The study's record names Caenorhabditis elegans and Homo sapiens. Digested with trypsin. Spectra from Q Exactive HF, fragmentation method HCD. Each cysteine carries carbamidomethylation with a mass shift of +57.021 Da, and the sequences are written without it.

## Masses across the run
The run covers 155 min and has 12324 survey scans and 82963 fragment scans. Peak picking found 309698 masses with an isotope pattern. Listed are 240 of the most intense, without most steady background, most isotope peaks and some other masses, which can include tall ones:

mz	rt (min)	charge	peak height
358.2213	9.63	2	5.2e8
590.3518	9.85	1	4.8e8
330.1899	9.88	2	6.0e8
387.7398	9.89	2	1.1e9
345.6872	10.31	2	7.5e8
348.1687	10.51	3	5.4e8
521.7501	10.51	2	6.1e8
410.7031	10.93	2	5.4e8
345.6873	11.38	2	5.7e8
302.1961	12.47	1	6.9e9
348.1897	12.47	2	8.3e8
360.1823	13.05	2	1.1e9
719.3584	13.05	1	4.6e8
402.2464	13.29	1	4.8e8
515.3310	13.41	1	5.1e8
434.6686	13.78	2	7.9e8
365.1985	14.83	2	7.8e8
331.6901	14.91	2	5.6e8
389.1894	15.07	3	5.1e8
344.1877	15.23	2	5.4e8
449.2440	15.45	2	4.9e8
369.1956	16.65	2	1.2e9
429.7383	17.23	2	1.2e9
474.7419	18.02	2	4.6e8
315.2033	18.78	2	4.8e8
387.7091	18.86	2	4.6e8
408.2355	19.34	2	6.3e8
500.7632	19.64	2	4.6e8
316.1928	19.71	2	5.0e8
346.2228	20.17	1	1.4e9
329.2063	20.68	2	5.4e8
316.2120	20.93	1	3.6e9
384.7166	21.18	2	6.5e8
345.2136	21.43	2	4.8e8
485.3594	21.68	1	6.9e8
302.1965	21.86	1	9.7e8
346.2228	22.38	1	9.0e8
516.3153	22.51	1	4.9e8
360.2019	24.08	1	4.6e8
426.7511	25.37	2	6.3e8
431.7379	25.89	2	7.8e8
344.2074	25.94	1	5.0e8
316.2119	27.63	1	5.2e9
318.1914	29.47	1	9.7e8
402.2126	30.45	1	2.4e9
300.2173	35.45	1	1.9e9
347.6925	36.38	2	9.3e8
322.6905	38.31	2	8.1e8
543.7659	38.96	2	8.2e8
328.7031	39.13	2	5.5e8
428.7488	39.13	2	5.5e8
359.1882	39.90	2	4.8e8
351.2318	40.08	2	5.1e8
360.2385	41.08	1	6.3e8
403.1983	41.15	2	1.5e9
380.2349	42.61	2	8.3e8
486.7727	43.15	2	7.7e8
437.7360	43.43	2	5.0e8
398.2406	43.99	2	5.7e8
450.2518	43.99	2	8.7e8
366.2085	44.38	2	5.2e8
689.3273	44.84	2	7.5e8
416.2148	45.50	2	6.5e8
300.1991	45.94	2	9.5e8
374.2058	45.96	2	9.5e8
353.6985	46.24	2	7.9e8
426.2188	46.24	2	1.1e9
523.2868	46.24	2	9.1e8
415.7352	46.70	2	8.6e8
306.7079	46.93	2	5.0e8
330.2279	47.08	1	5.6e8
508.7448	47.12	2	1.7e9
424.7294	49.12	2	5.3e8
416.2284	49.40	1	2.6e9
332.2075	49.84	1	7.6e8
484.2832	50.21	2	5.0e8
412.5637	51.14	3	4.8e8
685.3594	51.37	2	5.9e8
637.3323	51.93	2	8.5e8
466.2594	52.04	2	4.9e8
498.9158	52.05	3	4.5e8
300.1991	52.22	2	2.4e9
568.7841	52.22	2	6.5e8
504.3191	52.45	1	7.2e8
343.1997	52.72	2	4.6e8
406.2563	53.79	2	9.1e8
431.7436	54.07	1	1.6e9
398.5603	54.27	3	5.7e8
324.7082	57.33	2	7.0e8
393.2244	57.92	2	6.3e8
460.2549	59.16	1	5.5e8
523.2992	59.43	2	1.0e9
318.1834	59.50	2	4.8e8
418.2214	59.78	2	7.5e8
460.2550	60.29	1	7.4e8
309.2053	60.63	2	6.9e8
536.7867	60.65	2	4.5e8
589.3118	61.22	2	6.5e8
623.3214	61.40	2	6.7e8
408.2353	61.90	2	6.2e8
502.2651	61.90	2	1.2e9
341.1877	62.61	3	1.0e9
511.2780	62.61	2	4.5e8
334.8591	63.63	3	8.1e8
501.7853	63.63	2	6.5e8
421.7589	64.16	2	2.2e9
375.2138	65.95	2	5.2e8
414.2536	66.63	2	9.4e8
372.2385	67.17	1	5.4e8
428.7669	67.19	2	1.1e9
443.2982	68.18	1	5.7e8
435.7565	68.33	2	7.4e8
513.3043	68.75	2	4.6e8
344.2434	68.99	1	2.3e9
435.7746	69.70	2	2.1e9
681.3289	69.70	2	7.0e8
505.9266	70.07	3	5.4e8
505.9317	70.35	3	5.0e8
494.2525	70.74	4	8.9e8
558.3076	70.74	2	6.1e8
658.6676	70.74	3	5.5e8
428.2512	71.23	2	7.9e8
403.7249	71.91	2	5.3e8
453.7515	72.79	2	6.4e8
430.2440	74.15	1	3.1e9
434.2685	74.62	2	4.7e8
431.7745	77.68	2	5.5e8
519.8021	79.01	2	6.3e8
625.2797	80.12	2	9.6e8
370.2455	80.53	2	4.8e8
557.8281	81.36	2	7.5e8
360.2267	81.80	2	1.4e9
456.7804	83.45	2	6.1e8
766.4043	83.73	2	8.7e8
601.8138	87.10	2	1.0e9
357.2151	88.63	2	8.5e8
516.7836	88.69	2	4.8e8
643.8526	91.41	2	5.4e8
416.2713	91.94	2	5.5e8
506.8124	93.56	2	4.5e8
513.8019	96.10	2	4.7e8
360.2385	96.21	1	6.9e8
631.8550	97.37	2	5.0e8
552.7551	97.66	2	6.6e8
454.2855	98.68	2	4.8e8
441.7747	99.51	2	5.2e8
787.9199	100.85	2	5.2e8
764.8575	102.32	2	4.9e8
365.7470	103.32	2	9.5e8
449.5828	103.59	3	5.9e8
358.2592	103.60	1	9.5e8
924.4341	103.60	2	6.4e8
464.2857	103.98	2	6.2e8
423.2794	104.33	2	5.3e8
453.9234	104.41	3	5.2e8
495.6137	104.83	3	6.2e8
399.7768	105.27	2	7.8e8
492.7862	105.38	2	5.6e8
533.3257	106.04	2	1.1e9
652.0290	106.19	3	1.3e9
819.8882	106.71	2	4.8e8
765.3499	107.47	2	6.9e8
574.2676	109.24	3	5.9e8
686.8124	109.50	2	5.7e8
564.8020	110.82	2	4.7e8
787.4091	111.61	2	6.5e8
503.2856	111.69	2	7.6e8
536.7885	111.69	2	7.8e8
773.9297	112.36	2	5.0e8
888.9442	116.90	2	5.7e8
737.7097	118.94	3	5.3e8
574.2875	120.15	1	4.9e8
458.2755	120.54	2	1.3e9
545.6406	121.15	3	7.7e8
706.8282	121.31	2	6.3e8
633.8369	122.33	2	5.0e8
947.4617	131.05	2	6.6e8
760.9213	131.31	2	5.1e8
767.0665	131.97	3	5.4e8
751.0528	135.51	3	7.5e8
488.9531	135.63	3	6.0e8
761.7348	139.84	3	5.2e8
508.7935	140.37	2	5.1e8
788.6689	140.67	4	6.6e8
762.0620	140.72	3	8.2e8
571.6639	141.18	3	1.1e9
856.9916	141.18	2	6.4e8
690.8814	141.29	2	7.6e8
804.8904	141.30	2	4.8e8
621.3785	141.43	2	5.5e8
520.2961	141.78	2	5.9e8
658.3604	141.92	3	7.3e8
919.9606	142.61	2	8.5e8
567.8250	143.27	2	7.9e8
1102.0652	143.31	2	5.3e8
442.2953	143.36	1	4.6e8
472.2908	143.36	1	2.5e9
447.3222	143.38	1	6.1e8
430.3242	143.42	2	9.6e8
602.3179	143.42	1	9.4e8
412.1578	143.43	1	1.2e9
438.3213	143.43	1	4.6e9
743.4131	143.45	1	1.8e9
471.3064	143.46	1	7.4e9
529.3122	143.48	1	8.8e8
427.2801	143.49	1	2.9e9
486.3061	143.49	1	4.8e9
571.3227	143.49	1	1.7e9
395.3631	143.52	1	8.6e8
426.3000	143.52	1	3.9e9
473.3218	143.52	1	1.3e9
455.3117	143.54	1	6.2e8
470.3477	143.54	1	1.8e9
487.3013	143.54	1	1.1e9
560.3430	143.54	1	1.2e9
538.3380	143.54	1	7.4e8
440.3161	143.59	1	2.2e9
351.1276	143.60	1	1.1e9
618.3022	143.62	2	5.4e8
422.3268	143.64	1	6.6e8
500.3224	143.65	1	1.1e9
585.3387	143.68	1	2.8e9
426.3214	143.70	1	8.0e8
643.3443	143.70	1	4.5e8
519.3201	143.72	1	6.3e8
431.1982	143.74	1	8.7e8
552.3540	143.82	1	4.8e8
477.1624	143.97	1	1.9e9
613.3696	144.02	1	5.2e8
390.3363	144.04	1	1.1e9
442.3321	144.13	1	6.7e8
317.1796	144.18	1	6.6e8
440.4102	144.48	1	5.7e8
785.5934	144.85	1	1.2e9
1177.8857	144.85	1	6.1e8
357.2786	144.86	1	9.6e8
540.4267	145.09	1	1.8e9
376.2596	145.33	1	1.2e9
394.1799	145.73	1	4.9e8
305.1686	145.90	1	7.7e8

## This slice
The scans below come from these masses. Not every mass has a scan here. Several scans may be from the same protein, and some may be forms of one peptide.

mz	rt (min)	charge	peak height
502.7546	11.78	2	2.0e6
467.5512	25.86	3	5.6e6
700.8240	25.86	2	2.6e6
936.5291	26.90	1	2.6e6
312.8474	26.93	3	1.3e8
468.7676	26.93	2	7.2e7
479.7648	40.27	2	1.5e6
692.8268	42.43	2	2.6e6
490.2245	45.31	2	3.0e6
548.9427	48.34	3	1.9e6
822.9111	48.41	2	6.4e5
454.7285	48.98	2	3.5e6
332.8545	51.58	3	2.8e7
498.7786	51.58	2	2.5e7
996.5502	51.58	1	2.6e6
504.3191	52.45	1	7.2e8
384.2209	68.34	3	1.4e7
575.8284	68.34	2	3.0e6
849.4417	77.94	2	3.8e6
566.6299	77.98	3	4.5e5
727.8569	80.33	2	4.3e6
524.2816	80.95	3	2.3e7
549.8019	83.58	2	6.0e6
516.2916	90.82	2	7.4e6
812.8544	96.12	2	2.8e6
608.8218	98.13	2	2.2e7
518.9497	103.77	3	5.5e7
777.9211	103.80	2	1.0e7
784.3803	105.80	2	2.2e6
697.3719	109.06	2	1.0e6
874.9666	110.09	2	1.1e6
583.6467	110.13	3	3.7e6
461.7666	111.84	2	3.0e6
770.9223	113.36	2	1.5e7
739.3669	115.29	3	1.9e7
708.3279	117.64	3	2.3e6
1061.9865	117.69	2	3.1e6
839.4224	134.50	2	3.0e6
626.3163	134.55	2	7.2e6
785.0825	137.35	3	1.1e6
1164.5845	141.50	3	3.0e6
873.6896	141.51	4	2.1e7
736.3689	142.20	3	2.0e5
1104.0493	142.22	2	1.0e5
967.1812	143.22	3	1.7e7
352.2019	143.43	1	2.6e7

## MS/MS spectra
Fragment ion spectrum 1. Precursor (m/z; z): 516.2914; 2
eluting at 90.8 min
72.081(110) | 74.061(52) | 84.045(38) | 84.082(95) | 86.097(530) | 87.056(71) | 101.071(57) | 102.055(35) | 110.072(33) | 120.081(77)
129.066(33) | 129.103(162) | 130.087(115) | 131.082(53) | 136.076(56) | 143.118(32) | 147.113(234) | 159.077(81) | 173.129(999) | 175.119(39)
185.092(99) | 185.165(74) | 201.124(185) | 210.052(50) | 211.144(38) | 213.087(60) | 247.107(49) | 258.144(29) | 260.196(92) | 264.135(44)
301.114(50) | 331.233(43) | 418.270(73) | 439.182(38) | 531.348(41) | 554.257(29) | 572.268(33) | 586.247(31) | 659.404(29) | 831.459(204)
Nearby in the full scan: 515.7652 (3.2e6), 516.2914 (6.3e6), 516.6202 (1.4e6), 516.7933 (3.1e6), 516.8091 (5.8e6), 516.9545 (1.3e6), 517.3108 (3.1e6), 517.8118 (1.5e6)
Putative peptide: SLGDQLSALK (confidence 99%)
From: TOM1-like protein 2 (tmyb-1, Q95QX5)
Marked peaks:
- a2, 173.129
- imm. L/I, 86.097
- y1, 147.113
- y8, 831.459
- b2, 201.124
- y1-H2O, 129.103
- y1-NH3, 130.087
- imm. K-NH3, 84.082
- y2, 260.196
- int(SA), 159.077
- y4, 418.270
- imm. Q, 101.071
- int(SA-CO), 131.082
- int(GDQ), 301.114
- y3, 331.233
- y5, 531.348
- imm. Q-NH3, 84.045
- b3, 258.144
- y6, 659.404

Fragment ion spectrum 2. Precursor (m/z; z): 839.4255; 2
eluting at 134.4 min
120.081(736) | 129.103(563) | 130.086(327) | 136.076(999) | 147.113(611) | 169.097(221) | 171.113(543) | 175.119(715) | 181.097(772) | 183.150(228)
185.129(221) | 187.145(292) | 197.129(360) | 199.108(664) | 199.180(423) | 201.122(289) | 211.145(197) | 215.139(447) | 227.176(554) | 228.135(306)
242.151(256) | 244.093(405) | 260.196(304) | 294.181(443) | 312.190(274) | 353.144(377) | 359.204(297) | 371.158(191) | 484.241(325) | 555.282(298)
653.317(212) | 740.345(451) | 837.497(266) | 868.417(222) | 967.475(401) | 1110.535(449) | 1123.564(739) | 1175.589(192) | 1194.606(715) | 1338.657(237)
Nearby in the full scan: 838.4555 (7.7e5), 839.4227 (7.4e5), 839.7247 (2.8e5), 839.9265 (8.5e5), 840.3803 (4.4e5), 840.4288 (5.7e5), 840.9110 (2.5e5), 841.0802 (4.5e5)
Putative peptide: GDPTLAGVVQSYDDLK (confidence 99%)
From: TOM1-like protein 2 (tmyb-1, Q95QX5)
Marked peaks:
- imm. Y, 136.076
- y10, 1123.564
- y11, 1194.606
- y1, 147.113
- y1-H2O, 129.103
- y6, 740.345
- int(PTL-H2O), 294.181
- y8, 967.475
- b4-H2O, 353.144
- y1-NH3, 130.086
- b5, 484.241
- int(AGV), 228.135
- y2, 260.196
- b6, 555.282
- int(PTL), 312.190
- int(LAG), 242.151
- y7, 868.417
- y5, 653.317
- b4, 371.158

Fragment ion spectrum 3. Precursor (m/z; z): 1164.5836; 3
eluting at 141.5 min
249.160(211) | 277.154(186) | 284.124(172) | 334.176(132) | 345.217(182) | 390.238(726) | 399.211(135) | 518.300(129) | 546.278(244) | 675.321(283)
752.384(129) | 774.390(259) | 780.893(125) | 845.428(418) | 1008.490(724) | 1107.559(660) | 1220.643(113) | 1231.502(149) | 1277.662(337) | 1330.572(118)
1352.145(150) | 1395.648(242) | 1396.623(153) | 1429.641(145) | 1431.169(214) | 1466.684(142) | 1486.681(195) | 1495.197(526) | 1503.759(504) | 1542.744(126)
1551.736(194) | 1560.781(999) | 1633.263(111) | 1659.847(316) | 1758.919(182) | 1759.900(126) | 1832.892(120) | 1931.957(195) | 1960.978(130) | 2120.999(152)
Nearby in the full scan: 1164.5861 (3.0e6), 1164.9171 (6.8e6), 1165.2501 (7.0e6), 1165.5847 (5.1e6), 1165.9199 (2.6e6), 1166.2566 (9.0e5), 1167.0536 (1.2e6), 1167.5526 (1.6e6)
Putative peptide: LLYLGAASGTTVSHCSDVVGPEGIVYAVEFSHR (confidence 99%)
From: rRNA 2'-O-methyltransferase fibrillarin (fib-1, Q22053)
Marked peaks:
- y14, 1560.781
- b3, 390.238
- y8, 1008.490
- y9, 1107.559
- y29(2+), 1495.197
- y13, 1503.759
- y7, 845.428
- y11, 1277.662
- y15, 1659.847
- y5, 675.321
- y6, 774.390
- y4, 546.278
- y26(2+), 1395.648
- y27(2+), 1431.169
- int(LY-CO), 249.160
- b19, 1931.957
- int(LY), 277.154
- y16, 1758.919
- int(GPE), 284.124
- y19, 2120.999
- y25(2+), 1352.145
- y3, 399.211
- int(YLG), 334.176
- y18, 1960.978
- y13(2+), 752.384
- y14(2+), 780.893
- b18, 1832.892
- y10, 1220.643

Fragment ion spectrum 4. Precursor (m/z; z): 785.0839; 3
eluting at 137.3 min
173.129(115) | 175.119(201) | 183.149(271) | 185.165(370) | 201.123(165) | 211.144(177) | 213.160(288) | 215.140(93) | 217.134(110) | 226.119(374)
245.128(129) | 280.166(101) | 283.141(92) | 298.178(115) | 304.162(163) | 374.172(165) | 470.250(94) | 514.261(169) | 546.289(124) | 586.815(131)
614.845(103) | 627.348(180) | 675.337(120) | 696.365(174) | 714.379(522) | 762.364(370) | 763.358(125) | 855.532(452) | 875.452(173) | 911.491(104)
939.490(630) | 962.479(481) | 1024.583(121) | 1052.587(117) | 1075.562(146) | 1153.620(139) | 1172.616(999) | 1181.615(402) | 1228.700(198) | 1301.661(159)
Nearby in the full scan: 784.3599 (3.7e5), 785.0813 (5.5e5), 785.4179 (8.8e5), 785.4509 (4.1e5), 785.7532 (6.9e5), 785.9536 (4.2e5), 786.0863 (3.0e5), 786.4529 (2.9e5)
Putative peptide: LREDISPQIEPLSISEIEER (confidence 99%)
From: FYVE-type domain-containing protein (zfyv-19, Q21938)
Marked peaks:
- y10, 1172.616
- b8, 939.490
- b6, 714.379
- y8, 962.479
- b10, 1181.615
- int(PQ), 226.119
- y6, 762.364
- int(PL-CO), 183.149
- y1, 175.119
- b5, 627.348
- int(PL), 211.144
- b6-H2O, 696.365
- y7, 875.452
- b4, 514.261
- int(IS), 201.123
- y2, 304.162
- y11, 1301.661
- y9, 1075.562
- a10, 1153.620
- y10(2+), 586.815
- y4, 546.289
- y5, 675.337
- int(IS-CO), 173.129
- int(ISP), 298.178
- y16-H2O(2+), 911.491
- int(ISP-H2O), 280.166
- b8(2+), 470.250

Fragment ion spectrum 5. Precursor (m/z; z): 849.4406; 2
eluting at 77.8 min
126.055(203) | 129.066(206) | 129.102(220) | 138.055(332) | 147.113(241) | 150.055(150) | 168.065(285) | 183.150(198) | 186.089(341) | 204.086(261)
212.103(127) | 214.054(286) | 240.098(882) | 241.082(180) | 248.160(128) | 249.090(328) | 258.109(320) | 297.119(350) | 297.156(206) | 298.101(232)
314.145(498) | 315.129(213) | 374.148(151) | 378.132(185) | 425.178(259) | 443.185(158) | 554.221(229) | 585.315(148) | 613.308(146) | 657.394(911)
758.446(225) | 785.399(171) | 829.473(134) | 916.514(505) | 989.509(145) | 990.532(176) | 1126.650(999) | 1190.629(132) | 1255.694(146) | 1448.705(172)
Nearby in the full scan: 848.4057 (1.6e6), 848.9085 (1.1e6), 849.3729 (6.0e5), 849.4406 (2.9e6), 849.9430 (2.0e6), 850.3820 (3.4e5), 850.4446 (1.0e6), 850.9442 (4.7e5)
Putative peptide: EQGQEPISATPAQLTK (confidence 99%)
From: TOM1-like protein 2 (tmyb-1, Q95QX5)
Marked peaks:
- y11, 1126.650
- y6, 657.394
- b2-H2O, 240.098
- y9, 916.514
- int(QGQ), 314.145
- b3-H2O, 297.119
- int(QG), 186.089
- b2, 258.109
- b4-H2O, 425.178
- y1, 147.113
- b3-NH3, 298.101
- b5-H2O, 554.221
- y7, 758.446
- y1-H2O, 129.102
- b3, 315.129
- int(PAQ), 297.156
- b2-NH3, 241.082
- b4, 443.185
- y12, 1255.694
- y8, 829.473
- y2, 248.160

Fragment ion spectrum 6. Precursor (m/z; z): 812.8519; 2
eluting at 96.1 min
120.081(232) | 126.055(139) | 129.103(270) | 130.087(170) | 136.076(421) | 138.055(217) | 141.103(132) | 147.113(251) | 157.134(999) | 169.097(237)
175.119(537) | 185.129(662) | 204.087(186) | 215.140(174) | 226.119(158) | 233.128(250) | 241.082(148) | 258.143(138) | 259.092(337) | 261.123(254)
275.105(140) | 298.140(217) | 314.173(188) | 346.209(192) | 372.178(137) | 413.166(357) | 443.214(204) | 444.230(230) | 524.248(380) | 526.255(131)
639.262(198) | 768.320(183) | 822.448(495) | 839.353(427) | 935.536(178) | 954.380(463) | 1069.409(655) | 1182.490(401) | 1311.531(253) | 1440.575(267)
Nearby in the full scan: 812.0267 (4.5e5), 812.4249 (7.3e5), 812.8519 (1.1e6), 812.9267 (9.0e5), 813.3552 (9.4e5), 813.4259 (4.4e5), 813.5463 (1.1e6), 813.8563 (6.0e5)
Putative peptide: AIEELDDAEDFSDR (confidence 99%)
From: EF-hand domain-containing protein (CELE_W09G12.7, O45198)
Marked peaks:
- a2, 157.134
- b2, 185.129
- y9, 1069.409
- y1, 175.119
- y8, 954.380
- y7, 839.353
- y10, 1182.490
- y4, 524.248
- int(EE), 259.092
- y12, 1440.575
- y11, 1311.531
- imm. F, 120.081
- b4, 443.214
- b3, 314.173
- y6, 768.320
- int(EE-H2O), 241.082
- int(IEE), 372.178

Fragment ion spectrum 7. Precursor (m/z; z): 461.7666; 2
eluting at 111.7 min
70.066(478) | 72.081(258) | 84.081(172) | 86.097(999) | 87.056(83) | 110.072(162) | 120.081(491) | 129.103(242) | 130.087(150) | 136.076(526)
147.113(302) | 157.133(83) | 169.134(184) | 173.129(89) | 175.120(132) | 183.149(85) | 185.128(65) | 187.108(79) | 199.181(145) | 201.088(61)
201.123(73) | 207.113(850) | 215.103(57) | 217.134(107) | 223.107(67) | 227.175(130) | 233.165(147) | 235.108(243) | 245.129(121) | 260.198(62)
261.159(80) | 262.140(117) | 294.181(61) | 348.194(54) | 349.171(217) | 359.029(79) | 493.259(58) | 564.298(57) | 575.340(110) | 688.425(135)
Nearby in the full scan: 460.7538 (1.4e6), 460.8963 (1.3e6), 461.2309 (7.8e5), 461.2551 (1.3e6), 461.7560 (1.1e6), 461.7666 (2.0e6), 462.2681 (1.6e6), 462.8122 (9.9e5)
Putative peptide: SFLLLSDK (confidence 80%)
From: Nipped-B-like protein scc-2 (scc-2, Q95XZ5), if the peptide is right
Marked peaks:
- imm. L/I, 86.097
- a2, 207.113
- imm. F, 120.081
- y1, 147.113
- b2, 235.108
- y1-H2O, 129.103
- y3, 349.171
- imm. K-NH3, 84.081
- y1-NH3, 130.087
- int(FL-CO), 233.165
- int(LL-CO), 199.181
- y6, 688.425
- int(LL), 227.175
- y2, 262.140
- y5, 575.340
- int(LS-CO), 173.129
- int(FL), 261.159
- int(LS), 201.123
- b3, 348.194

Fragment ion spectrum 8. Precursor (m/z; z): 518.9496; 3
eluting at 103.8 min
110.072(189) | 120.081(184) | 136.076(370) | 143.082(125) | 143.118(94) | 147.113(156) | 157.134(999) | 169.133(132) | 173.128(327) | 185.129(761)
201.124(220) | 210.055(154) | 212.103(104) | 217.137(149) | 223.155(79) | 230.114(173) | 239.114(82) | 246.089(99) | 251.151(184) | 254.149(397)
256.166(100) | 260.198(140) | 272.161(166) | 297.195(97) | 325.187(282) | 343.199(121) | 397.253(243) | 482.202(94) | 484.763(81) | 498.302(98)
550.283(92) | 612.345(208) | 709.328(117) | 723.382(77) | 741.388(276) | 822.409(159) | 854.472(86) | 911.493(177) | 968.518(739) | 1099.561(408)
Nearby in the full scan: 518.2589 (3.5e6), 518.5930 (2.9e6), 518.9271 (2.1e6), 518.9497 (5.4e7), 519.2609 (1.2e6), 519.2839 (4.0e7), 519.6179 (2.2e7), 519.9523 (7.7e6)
Putative peptide: LAASIMGGLENTHIK (confidence 99%)
From: rRNA 2'-O-methyltransferase fibrillarin (fib-1, Q22053)
Marked peaks:
- a2, 157.134
- b2, 185.129
- y9, 968.518
- y10, 1099.561
- int(ASI-H2O), 254.149
- int(SI-CO), 173.128
- b4-H2O, 325.187
- y6, 741.388
- y3, 397.253
- int(SI), 201.124
- y5, 612.345
- imm. H, 110.072
- int(HI), 251.151
- y8, 911.493
- int(AAS), 230.114
- int(ASI), 272.161
- y1, 147.113
- y2, 260.198
- int(AA), 143.082
- b4, 343.199
- int(AAS-H2O), 212.103
- b3, 256.166
- int(MGG), 246.089
- y4, 498.302
- int(ENTH), 482.202
- y10(2+), 550.283
- y7, 854.472
- int(TH), 239.114
- y9(2+), 484.763
- int(HI-CO), 223.155
- y6-H2O, 723.382

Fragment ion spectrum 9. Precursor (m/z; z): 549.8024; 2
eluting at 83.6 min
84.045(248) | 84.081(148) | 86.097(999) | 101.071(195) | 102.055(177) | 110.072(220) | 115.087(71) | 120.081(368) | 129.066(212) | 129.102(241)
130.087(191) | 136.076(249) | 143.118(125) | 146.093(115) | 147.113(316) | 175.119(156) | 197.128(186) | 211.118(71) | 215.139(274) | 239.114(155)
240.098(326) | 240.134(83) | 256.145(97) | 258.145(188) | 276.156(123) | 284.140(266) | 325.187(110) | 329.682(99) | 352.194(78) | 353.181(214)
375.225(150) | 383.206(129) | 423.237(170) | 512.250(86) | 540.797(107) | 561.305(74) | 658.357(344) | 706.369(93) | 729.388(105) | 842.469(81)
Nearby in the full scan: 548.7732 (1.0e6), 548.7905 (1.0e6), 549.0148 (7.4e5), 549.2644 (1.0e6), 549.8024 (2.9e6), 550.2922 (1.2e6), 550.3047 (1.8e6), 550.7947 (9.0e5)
Putative peptide: QQLAPWVEK (confidence 99%)
From: Replication factor C subunit 2 (rfc-2, O44175)
Marked peaks:
- imm. L/I, 86.097
- y5, 658.357
- b2-NH3, 240.098
- y1, 147.113
- int(PW), 284.140
- imm. E-H2O, 84.045
- y1-H2O, 129.102
- b3-NH3, 353.181
- a1, 101.071
- y1-NH3, 130.087
- y2-H2O, 258.145
- imm. E, 102.055
- b4-H2O, 423.237
- b2-H2O, 239.114
- y3, 375.225
- imm. K-NH3, 84.081
- int(PWV), 383.206
- y2, 276.156
- prec-H2O(2+), 540.797
- y6, 729.388
- y5(2+), 329.682
- int(PW-CO), 256.145
- b6-H2O, 706.369
- int(PWVE), 512.250
- b3-H2O, 352.194
- y4, 561.305

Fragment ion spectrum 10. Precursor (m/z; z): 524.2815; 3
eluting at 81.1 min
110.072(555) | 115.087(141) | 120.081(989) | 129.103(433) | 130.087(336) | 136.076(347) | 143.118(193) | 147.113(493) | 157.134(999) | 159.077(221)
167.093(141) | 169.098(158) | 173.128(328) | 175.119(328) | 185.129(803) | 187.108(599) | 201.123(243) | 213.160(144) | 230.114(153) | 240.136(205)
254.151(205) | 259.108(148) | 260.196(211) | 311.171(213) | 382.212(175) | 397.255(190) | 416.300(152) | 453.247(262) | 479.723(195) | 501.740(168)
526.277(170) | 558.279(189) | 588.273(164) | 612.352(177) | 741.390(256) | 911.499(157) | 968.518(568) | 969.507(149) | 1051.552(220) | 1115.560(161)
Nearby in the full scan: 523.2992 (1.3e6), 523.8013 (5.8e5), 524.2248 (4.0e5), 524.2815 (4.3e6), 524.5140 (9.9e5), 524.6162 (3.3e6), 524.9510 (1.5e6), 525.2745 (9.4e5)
Relative to scan 8, this peptide measures about 16.00 Da heavier. The peaks in common include scan 8's b2, y1, y2, y3, y5, y6, y8 and y9. Shifted by that mass, divided by the ion's charge: that scan's y10 to 1115.560, y10(2+) to 558.279.
Putative peptide: LAASIM(+15.99)GGLENTHIK (confidence 99%)
From: rRNA 2'-O-methyltransferase fibrillarin (fib-1, Q22053)
Marked peaks:
- a2, 157.134
- b2, 185.129
- y9, 968.518
- imm. H, 110.072
- y1, 147.113
- y1-H2O, 129.103
- y1-NH3, 130.087
- int(SI-CO), 173.128
- y6, 741.390
- int(SI), 201.123
- int(AS), 159.077
- y10-CH4SO, 1051.552
- y2, 260.196
- y3, 397.255
- y10(2+), 558.279
- y5, 612.352
- y10-CH4SO(2+), 526.277
- y10, 1115.560
- y8, 911.499
- int(AAS), 230.114

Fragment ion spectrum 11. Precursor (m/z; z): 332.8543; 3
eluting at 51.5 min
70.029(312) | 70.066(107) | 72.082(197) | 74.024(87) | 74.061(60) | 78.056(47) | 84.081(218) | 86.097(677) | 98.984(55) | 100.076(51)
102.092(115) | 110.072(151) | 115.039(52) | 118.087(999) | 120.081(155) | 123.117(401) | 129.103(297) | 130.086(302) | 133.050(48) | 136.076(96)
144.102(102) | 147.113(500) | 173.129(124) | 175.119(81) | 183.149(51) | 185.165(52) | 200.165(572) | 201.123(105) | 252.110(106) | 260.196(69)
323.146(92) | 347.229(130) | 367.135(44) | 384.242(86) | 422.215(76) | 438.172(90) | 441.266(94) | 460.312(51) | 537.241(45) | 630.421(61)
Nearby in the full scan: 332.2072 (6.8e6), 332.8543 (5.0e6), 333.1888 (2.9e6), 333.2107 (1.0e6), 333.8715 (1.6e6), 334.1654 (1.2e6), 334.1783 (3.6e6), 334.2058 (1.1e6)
Putative peptide: N(+0.98)GGHAVISIK (confidence 98%)
From: rRNA 2'-O-methyltransferase fibrillarin (fib-1, Q22053)
Marked peaks:
- imm. L/I, 86.097
- y1, 147.113
- y1-NH3, 130.086
- y1-H2O, 129.103
- imm. K-NH3, 84.081
- imm. V, 72.082
- imm. H, 110.072
- y3, 347.229
- int(GGH), 252.110
- y9(2+), 441.266
- int(GGHA), 323.146
- b5, 438.172
- y7(2+), 384.242
- y2, 260.196
- y6, 630.421
- y1(2+), 74.061
- y4, 460.312
- b6, 537.241
- b4, 367.135

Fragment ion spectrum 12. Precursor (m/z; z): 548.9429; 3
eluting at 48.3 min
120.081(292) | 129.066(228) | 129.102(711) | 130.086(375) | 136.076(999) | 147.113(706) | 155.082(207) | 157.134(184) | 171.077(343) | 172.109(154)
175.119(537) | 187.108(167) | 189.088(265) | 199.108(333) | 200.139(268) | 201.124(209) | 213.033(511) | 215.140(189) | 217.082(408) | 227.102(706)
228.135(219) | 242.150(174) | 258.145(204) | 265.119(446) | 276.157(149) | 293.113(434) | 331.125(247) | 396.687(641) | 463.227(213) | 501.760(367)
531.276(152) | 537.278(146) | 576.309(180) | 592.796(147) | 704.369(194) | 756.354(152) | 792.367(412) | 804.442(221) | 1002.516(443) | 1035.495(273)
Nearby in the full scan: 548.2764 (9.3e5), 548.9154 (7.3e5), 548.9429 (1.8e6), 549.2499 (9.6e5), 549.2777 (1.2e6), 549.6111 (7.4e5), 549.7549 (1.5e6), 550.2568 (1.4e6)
Putative peptide: TDNLQAPGSIKDEEK (confidence 90%)
From: Inactive angiotensin-converting enzyme-related protein (acn-1, Q18581)
Marked peaks:
- y1-H2O, 129.102
- y1, 147.113
- y9, 1002.516
- b2, 217.082
- y1-NH3, 130.086
- y9(2+), 501.760
- a2, 189.088
- b3, 331.125
- y2-H2O, 258.145
- y2, 276.157
- y11-NH3(2+), 592.796
- y10(2+), 537.278

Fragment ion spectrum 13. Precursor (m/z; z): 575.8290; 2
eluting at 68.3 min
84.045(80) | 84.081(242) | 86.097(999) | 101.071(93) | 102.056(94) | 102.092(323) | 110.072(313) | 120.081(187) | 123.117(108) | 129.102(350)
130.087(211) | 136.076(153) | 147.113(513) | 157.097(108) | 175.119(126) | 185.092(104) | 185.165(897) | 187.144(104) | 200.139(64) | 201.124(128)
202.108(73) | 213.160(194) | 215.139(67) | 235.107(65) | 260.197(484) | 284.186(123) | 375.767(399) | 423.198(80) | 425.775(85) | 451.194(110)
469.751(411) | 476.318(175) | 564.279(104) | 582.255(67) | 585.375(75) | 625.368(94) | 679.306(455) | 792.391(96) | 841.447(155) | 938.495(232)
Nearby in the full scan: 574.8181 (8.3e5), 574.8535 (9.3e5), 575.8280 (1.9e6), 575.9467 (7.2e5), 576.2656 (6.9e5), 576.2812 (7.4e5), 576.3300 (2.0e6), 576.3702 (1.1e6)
Putative peptide: LVPSEHLDIK (confidence 99%)
From: Inactive angiotensin-converting enzyme-related protein (acn-1, Q18581)
Marked peaks:
- imm. L/I, 86.097
- a2, 185.165
- y1, 147.113
- y2, 260.197
- int(PSEHLD), 679.306
- y8(2+), 469.751
- y1-H2O, 129.102
- imm. H, 110.072
- imm. K-NH3, 84.081
- y8, 938.495
- y1-NH3, 130.087
- b2, 213.160
- y7, 841.447
- int(PSEH), 451.194
- int(PS-CO), 157.097
- int(PS), 185.092
- int(PSEHL), 564.279
- imm. E, 102.056
- y5, 625.368
- imm. E-H2O, 84.045

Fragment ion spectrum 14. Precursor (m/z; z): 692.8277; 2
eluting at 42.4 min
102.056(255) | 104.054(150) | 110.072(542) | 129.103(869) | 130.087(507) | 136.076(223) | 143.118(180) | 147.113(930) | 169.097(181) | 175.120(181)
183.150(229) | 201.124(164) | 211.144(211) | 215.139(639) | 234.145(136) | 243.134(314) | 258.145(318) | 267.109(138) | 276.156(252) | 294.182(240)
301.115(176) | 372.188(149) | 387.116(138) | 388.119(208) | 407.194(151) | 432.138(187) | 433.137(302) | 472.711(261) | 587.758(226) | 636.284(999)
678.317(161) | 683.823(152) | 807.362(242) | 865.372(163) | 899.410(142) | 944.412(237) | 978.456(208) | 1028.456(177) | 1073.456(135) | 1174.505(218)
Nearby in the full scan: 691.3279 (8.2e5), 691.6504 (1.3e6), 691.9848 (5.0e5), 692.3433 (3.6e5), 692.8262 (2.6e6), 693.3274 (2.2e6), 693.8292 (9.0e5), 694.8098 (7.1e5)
Putative peptide: LPTEHEAAEMEK (confidence 99%)
From: TOM1-like protein 2 (tmyb-1, Q95QX5)
Marked peaks:
- y11(2+), 636.284
- y1, 147.113
- y1-H2O, 129.103
- imm. H, 110.072
- y1-NH3, 130.087
- y2-H2O, 258.145
- y8(2+), 472.711
- imm. E, 102.056
- y2, 276.156
- y7, 807.362
- b3-H2O, 294.182
- y8, 944.412
- a2, 183.150
- y10(2+), 587.758
- y10, 1174.505
- b2, 211.144
- b9, 978.456
- y6, 678.317
- prec-H2O(2+), 683.823
- y3, 407.194
- imm. M, 104.054
- int(EH), 267.109
- y9, 1073.456

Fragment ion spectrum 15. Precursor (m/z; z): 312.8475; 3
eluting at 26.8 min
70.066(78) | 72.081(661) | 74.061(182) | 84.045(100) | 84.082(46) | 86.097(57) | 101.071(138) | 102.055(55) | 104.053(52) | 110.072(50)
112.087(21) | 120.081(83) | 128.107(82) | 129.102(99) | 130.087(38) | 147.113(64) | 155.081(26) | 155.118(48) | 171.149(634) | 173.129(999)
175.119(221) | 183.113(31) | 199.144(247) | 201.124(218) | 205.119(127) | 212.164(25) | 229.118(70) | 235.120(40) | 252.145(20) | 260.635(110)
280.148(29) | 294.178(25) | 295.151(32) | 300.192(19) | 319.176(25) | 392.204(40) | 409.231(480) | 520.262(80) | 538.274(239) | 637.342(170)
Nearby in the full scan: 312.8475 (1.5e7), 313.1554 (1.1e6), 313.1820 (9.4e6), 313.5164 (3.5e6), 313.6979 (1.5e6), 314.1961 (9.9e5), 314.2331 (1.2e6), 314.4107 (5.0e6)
Putative peptide: TVVVEPHR (confidence 99%)
From: rRNA 2'-O-methyltransferase fibrillarin (fib-1, Q22053)
Marked peaks:
- a2, 173.129
- imm. V, 72.081
- int(VV-CO), 171.149
- y3, 409.231
- int(VV), 199.144
- y4, 538.274
- y1, 175.119
- b2, 201.124
- a1, 74.061
- y5, 637.342
- y3(2+), 205.119
- y4-H2O(2+), 260.635
- imm. E-H2O, 84.045
- y4-H2O, 520.262
- imm. P, 70.066
- int(VE), 229.118
- imm. E, 102.055
- imm. H, 110.072
- int(PH), 235.120
- y3-NH3, 392.204
- y2-NH3, 295.151
- b2-H2O, 183.113
- y5(2+), 319.176
- imm. R-NH3, 112.087
- b3, 300.192

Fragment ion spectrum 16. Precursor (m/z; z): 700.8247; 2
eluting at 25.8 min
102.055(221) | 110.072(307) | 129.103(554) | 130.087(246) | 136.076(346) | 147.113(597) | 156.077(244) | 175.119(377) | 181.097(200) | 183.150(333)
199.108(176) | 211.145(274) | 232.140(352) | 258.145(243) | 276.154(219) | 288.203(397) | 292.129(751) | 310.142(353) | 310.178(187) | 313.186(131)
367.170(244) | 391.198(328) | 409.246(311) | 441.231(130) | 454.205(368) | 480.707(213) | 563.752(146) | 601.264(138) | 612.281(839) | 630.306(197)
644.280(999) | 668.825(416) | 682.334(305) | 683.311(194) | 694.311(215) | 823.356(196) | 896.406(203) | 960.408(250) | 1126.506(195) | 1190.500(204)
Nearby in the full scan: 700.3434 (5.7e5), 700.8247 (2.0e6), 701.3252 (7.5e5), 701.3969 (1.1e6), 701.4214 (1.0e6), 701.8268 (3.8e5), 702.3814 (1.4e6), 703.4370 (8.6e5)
Compared with scan 14, the neutral mass is about 15.99 Da heavier. Shared peaks include scan 14's b2, y1 and y2. Shifted by that mass, divided by the ion's charge: that scan's y6 to 694.311, y7 to 823.356, y8 to 960.408, y8(2+) to 480.707, y10 to 1190.500.
Putative peptide: LPTEHEAAEM(+15.99)EK (confidence 99%)
From: TOM1-like protein 2 (tmyb-1, Q95QX5)
Marked peaks:
- y11(2+), 644.280
- y11-CH4SO(2+), 612.281
- y1, 147.113
- y1-H2O, 129.103
- prec-CH4SO(2+), 668.825
- a2, 183.150
- imm. H, 110.072
- b2, 211.145
- y8, 960.408
- y1-NH3, 130.087
- y2-H2O, 258.145
- imm. E, 102.055
- y2, 276.154
- y6, 694.311
- y8(2+), 480.707
- y10, 1190.500
- y8-CH4SO, 896.406
- y6-CH4SO, 630.306
- y7, 823.356
- y10-CH4SO, 1126.506
- b4, 441.231

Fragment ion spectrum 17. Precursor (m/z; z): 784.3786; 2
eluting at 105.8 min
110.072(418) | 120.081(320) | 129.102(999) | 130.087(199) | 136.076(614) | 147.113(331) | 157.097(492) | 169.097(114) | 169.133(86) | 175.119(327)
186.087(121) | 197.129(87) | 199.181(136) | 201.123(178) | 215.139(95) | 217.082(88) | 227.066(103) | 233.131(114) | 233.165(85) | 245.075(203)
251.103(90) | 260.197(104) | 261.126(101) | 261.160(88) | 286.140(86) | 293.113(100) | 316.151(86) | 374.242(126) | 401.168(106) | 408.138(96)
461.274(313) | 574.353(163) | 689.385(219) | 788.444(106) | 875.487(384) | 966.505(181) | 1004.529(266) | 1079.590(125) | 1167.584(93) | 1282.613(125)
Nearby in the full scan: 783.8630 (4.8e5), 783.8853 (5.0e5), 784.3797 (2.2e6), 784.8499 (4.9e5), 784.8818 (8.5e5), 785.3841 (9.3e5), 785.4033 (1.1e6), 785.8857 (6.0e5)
Putative peptide: GVEDYESVDISNLK (confidence 99%)
From: Nipped-B-like protein scc-2 (scc-2, Q95XZ5)
Marked peaks:
- a2, 129.102
- imm. Y, 136.076
- b2, 157.097
- y8, 875.487
- y1, 147.113
- y4, 461.274
- y9, 1004.529
- y6, 689.385
- int(ED), 245.075
- y1-NH3, 130.087
- int(IS), 201.123
- y5, 574.353
- y3, 374.242
- y11, 1282.613
- y7, 788.444
- b4, 401.168
- y2, 260.197
- int(ED-H2O), 227.066
- int(YE), 293.113
- int(EDY), 408.138
- y10, 1167.584
- int(ES), 217.082
- int(ESV), 316.151
- b3, 286.140

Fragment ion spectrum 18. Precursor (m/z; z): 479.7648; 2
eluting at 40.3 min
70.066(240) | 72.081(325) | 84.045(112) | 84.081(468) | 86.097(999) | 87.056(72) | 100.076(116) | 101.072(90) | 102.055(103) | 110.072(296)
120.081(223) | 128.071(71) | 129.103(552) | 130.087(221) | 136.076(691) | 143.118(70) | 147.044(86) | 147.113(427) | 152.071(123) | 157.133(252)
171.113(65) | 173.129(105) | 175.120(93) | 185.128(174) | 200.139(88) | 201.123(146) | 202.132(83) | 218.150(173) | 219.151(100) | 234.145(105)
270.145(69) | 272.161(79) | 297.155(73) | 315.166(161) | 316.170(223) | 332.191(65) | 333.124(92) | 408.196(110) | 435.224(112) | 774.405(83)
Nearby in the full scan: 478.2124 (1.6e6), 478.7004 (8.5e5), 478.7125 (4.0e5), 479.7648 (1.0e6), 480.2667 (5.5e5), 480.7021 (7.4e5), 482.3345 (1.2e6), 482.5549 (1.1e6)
Putative peptide: IAADIEAQK (confidence 30%)
From: Nipped-B-like protein scc-2 (scc-2, Q95XZ5), if the peptide is right
Marked peaks:
- imm. L/I, 86.097
- y1-H2O, 129.103
- imm. K-NH3, 84.081
- y1, 147.113
- a2, 157.133
- y1-NH3, 130.087
- b2, 185.128
- imm. E-H2O, 84.045
- imm. E, 102.055
- imm. Q, 101.072
- y7, 774.405

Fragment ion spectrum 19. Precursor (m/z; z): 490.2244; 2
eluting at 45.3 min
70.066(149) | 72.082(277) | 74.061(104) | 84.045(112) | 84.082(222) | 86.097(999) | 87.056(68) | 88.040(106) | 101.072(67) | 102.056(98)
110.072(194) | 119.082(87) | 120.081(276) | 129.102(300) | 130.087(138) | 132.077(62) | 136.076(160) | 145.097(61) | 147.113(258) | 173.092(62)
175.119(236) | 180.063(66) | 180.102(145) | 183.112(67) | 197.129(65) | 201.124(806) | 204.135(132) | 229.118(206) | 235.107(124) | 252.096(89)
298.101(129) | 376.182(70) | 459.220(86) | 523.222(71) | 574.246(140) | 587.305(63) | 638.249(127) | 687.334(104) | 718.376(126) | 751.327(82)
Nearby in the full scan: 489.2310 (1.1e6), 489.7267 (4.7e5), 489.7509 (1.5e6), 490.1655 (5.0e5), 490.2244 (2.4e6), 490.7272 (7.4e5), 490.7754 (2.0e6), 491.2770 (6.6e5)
Putative peptide: DLIDM(+15.99)GDGK (confidence 99%)
From: TOM1-like protein 2 (tmyb-1, Q95QX5)
Marked peaks:
- imm. L/I, 86.097
- a2, 201.124
- y1-H2O, 129.102
- y1, 147.113
- imm. K-NH3, 84.082
- b2, 229.118
- y6-CH4SO, 574.246
- y1-NH3, 130.087
- y2, 204.135
- y6, 638.249
- a1, 88.040
- y7-CH4SO, 687.334
- y5-CH4SO, 459.220
- y7, 751.327
- y5, 523.222
- y4, 376.182

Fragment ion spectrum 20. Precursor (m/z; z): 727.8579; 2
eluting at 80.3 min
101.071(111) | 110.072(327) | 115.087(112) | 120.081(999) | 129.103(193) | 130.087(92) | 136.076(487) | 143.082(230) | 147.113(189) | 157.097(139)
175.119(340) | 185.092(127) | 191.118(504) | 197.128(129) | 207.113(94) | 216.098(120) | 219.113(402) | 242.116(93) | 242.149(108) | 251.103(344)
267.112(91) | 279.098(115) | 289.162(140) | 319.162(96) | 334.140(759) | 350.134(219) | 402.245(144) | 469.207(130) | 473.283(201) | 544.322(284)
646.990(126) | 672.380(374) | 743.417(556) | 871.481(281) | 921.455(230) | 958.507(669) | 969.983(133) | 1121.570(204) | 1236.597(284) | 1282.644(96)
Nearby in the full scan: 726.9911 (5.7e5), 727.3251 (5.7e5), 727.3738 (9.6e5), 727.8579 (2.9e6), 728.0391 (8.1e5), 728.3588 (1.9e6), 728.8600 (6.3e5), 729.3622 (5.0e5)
Putative peptide: FADYSQAQAALNR (confidence 99%)
From: Inactive angiotensin-converting enzyme-related protein (acn-1, Q18581)
Marked peaks:
- imm. F, 120.081
- b3, 334.140
- y9, 958.507
- y7, 743.417
- a2, 191.118
- imm. Y, 136.076
- b2, 219.113
- y6, 672.380
- int(YS), 251.103
- y1, 175.119
- y5, 544.322
- y11, 1236.597
- y8, 871.481
- int(AA), 143.082
- int(ADY), 350.134
- y10, 1121.570
- y4, 473.283
- y3, 402.245
- y2, 289.162
- int(SQ), 216.098
- int(DY), 279.098
- int(AA-CO), 115.087
- imm. Q, 101.071

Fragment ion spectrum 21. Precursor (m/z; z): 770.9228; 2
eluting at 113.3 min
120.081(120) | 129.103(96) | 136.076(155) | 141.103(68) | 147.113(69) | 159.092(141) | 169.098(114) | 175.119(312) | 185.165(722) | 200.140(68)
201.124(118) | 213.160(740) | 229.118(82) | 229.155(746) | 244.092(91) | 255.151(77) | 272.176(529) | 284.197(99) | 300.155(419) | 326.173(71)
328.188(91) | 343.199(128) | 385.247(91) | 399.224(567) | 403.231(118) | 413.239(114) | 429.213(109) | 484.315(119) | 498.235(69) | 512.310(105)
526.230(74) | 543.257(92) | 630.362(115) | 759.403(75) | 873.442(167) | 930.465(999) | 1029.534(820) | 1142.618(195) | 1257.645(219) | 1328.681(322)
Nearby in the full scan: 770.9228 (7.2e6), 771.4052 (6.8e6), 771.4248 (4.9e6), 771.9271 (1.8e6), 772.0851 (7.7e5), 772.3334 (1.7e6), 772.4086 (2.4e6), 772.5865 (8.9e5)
Putative peptide: VLADIVGNENIVER (confidence 99%)
From: Replication factor C subunit 2 (rfc-2, O44175)
Marked peaks:
- y8, 930.465
- y9, 1029.534
- b2, 213.160
- a2, 185.165
- b4, 399.224
- int(LAD), 300.155
- y12, 1328.681
- y1, 175.119
- y11, 1257.645
- y10, 1142.618
- y7, 873.442
- a5, 484.315
- int(DI-CO), 201.124
- y3, 403.231
- y5, 630.362
- int(LADI), 413.239
- b5, 512.310
- b3, 284.197
- int(NE), 244.092
- int(DIV), 328.188
- int(DI), 229.118
- y6, 759.403

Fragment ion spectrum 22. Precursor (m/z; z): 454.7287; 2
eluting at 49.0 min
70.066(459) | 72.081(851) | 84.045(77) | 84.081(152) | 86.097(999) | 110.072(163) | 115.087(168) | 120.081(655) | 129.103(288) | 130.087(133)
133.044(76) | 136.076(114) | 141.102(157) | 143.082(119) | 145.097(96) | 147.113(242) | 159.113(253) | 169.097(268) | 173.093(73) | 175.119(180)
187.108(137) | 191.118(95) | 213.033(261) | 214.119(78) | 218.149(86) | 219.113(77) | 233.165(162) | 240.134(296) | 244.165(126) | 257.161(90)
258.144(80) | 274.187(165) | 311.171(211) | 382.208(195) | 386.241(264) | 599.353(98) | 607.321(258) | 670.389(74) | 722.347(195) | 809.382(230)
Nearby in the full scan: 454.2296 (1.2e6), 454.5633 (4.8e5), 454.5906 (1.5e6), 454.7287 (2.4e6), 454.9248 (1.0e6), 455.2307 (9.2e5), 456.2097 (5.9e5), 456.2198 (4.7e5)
Putative peptide: VSDGFEVR (confidence 99%)
From: MIF-like protein mif-3 (mif-3, P90835)
Marked peaks:
- imm. V, 72.081
- imm. F, 120.081
- b2-H2O, 169.097
- y5, 607.321
- a2, 159.113
- y7, 809.382
- y6, 722.347
- y1, 175.119
- y2, 274.187
- b2, 187.108
- y2-NH3, 257.161
- imm. E-H2O, 84.045

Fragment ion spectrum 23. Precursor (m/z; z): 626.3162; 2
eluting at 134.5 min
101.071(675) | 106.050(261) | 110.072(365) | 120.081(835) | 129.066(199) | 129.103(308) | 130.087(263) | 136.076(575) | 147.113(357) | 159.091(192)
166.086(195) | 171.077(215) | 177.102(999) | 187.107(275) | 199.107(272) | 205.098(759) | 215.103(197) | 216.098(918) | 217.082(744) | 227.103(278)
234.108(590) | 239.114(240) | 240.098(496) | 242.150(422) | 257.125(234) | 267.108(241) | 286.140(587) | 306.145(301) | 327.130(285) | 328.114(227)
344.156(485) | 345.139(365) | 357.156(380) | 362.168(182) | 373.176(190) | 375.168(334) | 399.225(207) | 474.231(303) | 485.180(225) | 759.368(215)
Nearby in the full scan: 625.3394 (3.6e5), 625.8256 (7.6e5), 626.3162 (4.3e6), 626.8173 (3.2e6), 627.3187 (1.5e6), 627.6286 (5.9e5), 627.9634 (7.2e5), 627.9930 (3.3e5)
Putative peptide: TPGTTFSADNLK (confidence 15%); else IM(+15.99)NVALHYM(+15.99)K (confidence 10%)
Marked peaks (best match):
- imm. F, 120.081
- y1, 147.113
- y1-H2O, 129.103
- b2, 199.107
- y1-NH3, 130.087

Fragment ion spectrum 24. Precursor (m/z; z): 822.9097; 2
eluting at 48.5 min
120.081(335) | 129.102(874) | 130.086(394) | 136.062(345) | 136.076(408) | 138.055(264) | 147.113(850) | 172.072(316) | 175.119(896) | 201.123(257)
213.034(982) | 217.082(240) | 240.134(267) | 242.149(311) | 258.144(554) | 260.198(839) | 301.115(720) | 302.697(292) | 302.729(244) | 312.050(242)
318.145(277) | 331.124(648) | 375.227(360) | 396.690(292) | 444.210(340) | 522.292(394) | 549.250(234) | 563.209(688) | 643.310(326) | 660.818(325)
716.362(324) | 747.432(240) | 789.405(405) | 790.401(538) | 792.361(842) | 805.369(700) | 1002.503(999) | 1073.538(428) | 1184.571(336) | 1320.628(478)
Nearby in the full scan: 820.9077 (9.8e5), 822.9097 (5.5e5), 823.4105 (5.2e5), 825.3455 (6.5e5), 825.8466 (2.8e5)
Same neutral mass as scan 12, in a different charge state and at about the same time. Recurring here: that scan's b2, b3, y1 and y9.
Putative peptide: TDNLQAPGSIKDEEK (confidence 90%)
From: Inactive angiotensin-converting enzyme-related protein (acn-1, Q18581)
Marked peaks:
- y9, 1002.503
- y1-H2O, 129.102
- y1, 147.113
- b3, 331.124
- y2-H2O, 258.144
- y10, 1073.538
- y1-NH3, 130.086
- b4, 444.210
- y11-NH3, 1184.571
- b6, 643.310
- b2, 217.082

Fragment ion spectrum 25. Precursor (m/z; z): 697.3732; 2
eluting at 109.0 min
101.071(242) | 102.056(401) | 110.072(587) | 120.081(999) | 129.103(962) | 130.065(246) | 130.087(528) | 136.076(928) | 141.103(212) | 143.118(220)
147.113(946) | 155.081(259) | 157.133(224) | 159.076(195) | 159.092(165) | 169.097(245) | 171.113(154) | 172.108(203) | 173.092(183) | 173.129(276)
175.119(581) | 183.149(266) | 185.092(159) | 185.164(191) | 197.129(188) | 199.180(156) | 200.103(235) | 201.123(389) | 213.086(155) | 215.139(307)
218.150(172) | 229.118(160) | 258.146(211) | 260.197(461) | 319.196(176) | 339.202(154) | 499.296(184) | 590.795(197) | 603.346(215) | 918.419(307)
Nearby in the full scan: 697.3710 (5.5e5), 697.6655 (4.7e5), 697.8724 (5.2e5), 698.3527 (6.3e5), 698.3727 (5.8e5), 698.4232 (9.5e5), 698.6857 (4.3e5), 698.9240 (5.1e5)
Putative peptide: QASLDYLGNITAK (confidence 90%)
From: Nipped-B-like protein scc-2 (scc-2, Q95XZ5)
Marked peaks:
- y1-H2O, 129.103
- y1, 147.113
- imm. Y, 136.076
- y1-NH3, 130.087
- y2-NH3, 201.123
- a1, 101.071
- b2, 200.103
- y6, 603.346
- a2, 172.108
- y3, 319.196
- y2, 218.150

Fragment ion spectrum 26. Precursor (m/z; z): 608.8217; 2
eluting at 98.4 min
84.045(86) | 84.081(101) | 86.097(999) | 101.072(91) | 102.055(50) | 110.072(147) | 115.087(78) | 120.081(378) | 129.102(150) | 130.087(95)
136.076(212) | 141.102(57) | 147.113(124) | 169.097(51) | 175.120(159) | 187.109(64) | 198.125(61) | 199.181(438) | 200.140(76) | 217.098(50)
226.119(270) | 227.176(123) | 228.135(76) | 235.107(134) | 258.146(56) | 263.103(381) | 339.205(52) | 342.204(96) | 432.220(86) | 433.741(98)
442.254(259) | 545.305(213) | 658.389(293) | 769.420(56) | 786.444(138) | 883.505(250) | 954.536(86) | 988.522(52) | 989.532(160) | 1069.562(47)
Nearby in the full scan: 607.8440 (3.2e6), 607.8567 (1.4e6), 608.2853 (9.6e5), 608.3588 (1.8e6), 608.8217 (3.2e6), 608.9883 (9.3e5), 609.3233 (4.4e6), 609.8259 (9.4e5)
Putative peptide: FDAPQIIQER (confidence 99%)
From: TOM1-like protein 2 (tmyb-1, Q95QX5)
Marked peaks:
- imm. L/I, 86.097
- int(II-CO), 199.181
- b2, 263.103
- imm. F, 120.081
- y5, 658.389
- int(PQ), 226.119
- y7(2+), 442.254
- y7, 883.505
- y4, 545.305
- y1, 175.120
- y6, 786.444
- a2, 235.107
- int(II), 227.176
- y7-NH3(2+), 433.741
- imm. Q, 101.072
- y8, 954.536
- y3, 432.220
- imm. E-H2O, 84.045
- int(PQ-CO), 198.125
- int(AP-CO), 141.102
- y6-NH3, 769.420
- int(PQI), 339.205
- int(AP), 169.097
- imm. E, 102.055
- y9, 1069.562

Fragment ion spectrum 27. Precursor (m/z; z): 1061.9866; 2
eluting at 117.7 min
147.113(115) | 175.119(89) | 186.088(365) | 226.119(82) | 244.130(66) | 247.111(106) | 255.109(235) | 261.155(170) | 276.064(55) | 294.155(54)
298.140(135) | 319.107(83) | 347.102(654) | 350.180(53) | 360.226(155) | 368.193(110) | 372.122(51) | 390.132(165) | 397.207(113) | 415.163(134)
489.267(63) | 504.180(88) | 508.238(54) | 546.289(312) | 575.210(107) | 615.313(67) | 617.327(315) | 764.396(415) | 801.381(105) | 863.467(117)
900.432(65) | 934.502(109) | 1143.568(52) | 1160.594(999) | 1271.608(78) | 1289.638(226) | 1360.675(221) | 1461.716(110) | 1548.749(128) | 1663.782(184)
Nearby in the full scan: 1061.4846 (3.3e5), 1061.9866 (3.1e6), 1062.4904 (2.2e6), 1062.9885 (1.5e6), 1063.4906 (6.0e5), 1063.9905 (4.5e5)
Putative peptide: AN(+0.98)CIDSTAEPEAVFAGEVNK (confidence 98%)
From: rRNA 2'-O-methyltransferase fibrillarin (fib-1, Q22053)
Marked peaks:
- y11, 1160.594
- b3, 347.102
- y7, 764.396
- y6, 617.327
- y5, 546.289
- y12, 1289.638
- y13, 1360.675
- y16, 1663.782
- y2, 261.155
- y3, 360.226
- int(AEP), 298.140
- y15, 1548.749
- y8, 863.467
- y1, 147.113
- int(PEAV), 397.207
- y14, 1461.716
- y9, 934.502
- b5, 575.210
- int(N(+0.98)CID), 504.180
- a3, 319.107
- int(PEAVFA), 615.313
- y2-NH3, 244.130
- y4, 489.267
- int(N(+0.98)C), 276.064
- y11-NH3, 1143.568

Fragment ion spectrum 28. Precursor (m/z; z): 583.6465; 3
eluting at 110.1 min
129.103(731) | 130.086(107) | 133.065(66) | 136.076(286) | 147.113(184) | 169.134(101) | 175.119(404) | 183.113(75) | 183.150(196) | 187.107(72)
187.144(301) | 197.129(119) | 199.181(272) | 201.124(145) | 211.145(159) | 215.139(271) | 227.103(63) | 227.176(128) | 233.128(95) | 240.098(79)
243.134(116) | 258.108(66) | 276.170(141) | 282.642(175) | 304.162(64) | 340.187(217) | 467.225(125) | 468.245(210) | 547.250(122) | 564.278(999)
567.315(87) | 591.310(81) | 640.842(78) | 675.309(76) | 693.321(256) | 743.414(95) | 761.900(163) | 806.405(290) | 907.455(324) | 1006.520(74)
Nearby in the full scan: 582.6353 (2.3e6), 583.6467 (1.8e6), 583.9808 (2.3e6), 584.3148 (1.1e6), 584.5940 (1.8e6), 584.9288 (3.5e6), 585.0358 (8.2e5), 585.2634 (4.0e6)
Putative peptide: FKPLEQVTLEPYER (confidence 99%)
From: rRNA 2'-O-methyltransferase fibrillarin (fib-1, Q22053)
Marked peaks:
- y4, 564.278
- y1, 175.119
- y7, 907.455
- int(TL-CO), 187.144
- y6, 806.405
- imm. Y, 136.076
- int(TL), 215.139
- y5, 693.321
- int(PLE), 340.187
- int(PLEQ), 468.245
- int(PL-CO), 183.150
- y4(2+), 282.642
- int(PL), 211.145
- int(VT), 201.124
- b2, 276.170
- y3, 467.225
- y4-NH3, 547.250
- int(TL-H2O), 197.129
- int(LE), 243.134
- b6, 743.414
- int(PLEQV), 567.315
- int(EQ-H2O), 240.098
- y5-H2O, 675.309
- int(VT-H2O), 183.113
- y8, 1006.520
- int(EQ), 258.108
- y2, 304.162
- int(EP), 227.103

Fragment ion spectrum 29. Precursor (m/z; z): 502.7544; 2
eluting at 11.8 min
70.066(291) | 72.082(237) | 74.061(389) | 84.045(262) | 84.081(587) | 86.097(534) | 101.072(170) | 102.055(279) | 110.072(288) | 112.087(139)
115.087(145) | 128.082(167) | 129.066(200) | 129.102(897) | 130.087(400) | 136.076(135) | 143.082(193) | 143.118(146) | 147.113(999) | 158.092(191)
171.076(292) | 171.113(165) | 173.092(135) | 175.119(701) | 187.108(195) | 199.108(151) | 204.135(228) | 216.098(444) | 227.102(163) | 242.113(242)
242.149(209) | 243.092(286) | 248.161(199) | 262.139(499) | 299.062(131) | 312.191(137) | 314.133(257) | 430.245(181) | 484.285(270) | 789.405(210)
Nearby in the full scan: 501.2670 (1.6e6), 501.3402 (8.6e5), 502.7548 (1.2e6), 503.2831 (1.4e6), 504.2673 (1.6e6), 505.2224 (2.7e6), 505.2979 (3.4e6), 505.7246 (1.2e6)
Putative peptide: TNAENQVTK (confidence 90%)
From: Nipped-B-like protein scc-2 (scc-2, Q95XZ5)
Marked peaks:
- y1, 147.113
- y1-H2O, 129.102
- imm. K-NH3, 84.081
- b2, 216.098
- y1-NH3, 130.087
- a1, 74.061
- imm. E, 102.055
- imm. E-H2O, 84.045
- imm. V, 72.082
- y7, 789.405
- y2, 248.161
- imm. Q, 101.072

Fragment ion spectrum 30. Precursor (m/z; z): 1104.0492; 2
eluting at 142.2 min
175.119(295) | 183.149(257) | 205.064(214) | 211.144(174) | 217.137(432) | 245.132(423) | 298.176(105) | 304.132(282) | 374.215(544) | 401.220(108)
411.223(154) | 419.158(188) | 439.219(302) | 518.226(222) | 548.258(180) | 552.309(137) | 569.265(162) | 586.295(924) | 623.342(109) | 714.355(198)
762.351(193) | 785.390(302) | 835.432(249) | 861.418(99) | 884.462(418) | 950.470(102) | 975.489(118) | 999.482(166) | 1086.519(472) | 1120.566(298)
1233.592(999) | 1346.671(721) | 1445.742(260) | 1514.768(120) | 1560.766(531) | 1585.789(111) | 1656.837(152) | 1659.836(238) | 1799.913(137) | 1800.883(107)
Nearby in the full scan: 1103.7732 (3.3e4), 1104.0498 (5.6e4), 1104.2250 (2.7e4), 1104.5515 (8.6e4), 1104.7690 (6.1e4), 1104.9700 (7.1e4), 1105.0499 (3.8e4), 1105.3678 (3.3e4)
Putative peptide: MLVGM(+15.99)VDVIFSDVAQPDQAR (confidence 99%)
From: rRNA 2'-O-methyltransferase fibrillarin (fib-1, Q22053)
Marked peaks:
- y11, 1233.592
- y5, 586.295
- y12, 1346.671
- y3, 374.215
- y14, 1560.766
- y10, 1086.519
- a2, 217.137
- b2, 245.132
- y8, 884.462
- y7, 785.390
- y1, 175.119
- int(VGM(+15.99)), 304.132
- y13, 1445.742
- y15, 1659.836
- int(GM(+15.99)), 205.064
- y6, 714.355
- b7, 762.351
- int(GM(+15.99)VD), 419.158
- b5, 548.258
- y9, 999.482
- y5-NH3, 569.265
- b4, 401.220
- b8, 861.418

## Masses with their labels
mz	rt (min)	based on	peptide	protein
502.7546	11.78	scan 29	TNAENQVTK	scc-2
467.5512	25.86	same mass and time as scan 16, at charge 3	LPTEHEAAEM(+15.99)EK	tmyb-1
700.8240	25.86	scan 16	LPTEHEAAEM(+15.99)EK	tmyb-1
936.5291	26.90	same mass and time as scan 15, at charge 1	TVVVEPHR	fib-1
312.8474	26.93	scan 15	TVVVEPHR	fib-1
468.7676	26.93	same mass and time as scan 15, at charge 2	TVVVEPHR	fib-1
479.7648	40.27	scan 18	IAADIEAQK (only a guess)	scc-2, if the peptide is right
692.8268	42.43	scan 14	LPTEHEAAEMEK	tmyb-1
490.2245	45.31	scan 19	DLIDM(+15.99)GDGK	tmyb-1
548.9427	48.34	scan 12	TDNLQAPGSIKDEEK	acn-1
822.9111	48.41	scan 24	TDNLQAPGSIKDEEK	acn-1
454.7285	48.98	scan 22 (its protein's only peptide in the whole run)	VSDGFEVR	mif-3 (rests on one peptide)
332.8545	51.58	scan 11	N(+0.98)GGHAVISIK	fib-1
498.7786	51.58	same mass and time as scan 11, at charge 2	N(+0.98)GGHAVISIK	fib-1
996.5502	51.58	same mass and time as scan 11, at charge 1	N(+0.98)GGHAVISIK	fib-1
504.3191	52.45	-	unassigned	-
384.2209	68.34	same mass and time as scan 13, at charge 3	LVPSEHLDIK	acn-1
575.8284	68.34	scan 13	LVPSEHLDIK	acn-1
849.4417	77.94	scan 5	EQGQEPISATPAQLTK	tmyb-1
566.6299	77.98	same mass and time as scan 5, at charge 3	EQGQEPISATPAQLTK	tmyb-1
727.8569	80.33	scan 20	FADYSQAQAALNR	acn-1
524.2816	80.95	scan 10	LAASIM(+15.99)GGLENTHIK	fib-1
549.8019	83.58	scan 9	QQLAPWVEK	rfc-2
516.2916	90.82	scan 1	SLGDQLSALK	tmyb-1
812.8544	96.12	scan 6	AIEELDDAEDFSDR	EF-hand domain-containing protein (O45198)
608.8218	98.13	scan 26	FDAPQIIQER	tmyb-1
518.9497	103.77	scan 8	LAASIMGGLENTHIK	fib-1
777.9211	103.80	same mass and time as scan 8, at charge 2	LAASIMGGLENTHIK	fib-1
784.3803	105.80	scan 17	GVEDYESVDISNLK	scc-2
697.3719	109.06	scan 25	QASLDYLGNITAK	scc-2
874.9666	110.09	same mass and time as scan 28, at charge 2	FKPLEQVTLEPYER	fib-1
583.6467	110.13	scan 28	FKPLEQVTLEPYER	fib-1
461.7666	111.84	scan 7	SFLLLSDK (uncertain)	scc-2, if the peptide is right
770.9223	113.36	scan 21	VLADIVGNENIVER	rfc-2
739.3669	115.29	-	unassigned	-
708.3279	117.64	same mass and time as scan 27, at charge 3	AN(+0.98)CIDSTAEPEAVFAGEVNK	fib-1
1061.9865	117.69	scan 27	AN(+0.98)CIDSTAEPEAVFAGEVNK	fib-1
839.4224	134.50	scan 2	GDPTLAGVVQSYDDLK	tmyb-1
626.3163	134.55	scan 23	TPGTTFSADNLK (only a guess)	-
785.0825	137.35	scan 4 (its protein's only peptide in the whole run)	LREDISPQIEPLSISEIEER	zfyv-19 (rests on one peptide)
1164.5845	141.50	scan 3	LLYLGAASGTTVSHCSDVVGPEGIVYAVEFSHR	fib-1
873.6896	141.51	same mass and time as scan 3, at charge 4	LLYLGAASGTTVSHCSDVVGPEGIVYAVEFSHR	fib-1
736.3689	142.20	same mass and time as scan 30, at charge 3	MLVGM(+15.99)VDVIFSDVAQPDQAR	fib-1
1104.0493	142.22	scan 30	MLVGM(+15.99)VDVIFSDVAQPDQAR	fib-1
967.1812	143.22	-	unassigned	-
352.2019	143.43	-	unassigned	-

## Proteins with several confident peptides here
- Scans 1, 2, 5, 14, 16, 19 and 26: 6 peptides of TOM1-like protein 2 (tmyb-1, Q95QX5). These scans cover residues 135-144, 158-173, 238-253, 350-368 and 407-418 of its 437 residues.
- Scans 3, 8, 10, 11, 15, 27, 28 and 30: 7 peptides of rRNA 2'-O-methyltransferase fibrillarin (fib-1, Q22053). These scans cover residues 116-123, 175-189, 194-226, 256-275, 287-316 and 322-335 of its 352 residues.
- Scans 9 and 21: 2 peptides of Replication factor C subunit 2 (rfc-2, O44175). These scans cover residues 7-15 and 20-33 of its 334 residues.
- Scans 12, 13, 20 and 24: 3 peptides of Inactive angiotensin-converting enzyme-related protein (acn-1, Q18581). These scans cover residues 166-180, 269-281 and 581-590 of its 906 residues.
- Scans 17, 25 and 29: 3 peptides of Nipped-B-like protein scc-2 (scc-2, Q95XZ5). These scans cover residues 1096-1108, 1138-1151 and 1555-1563 of its 2176 residues. Scans 7 and 18 may belong here too.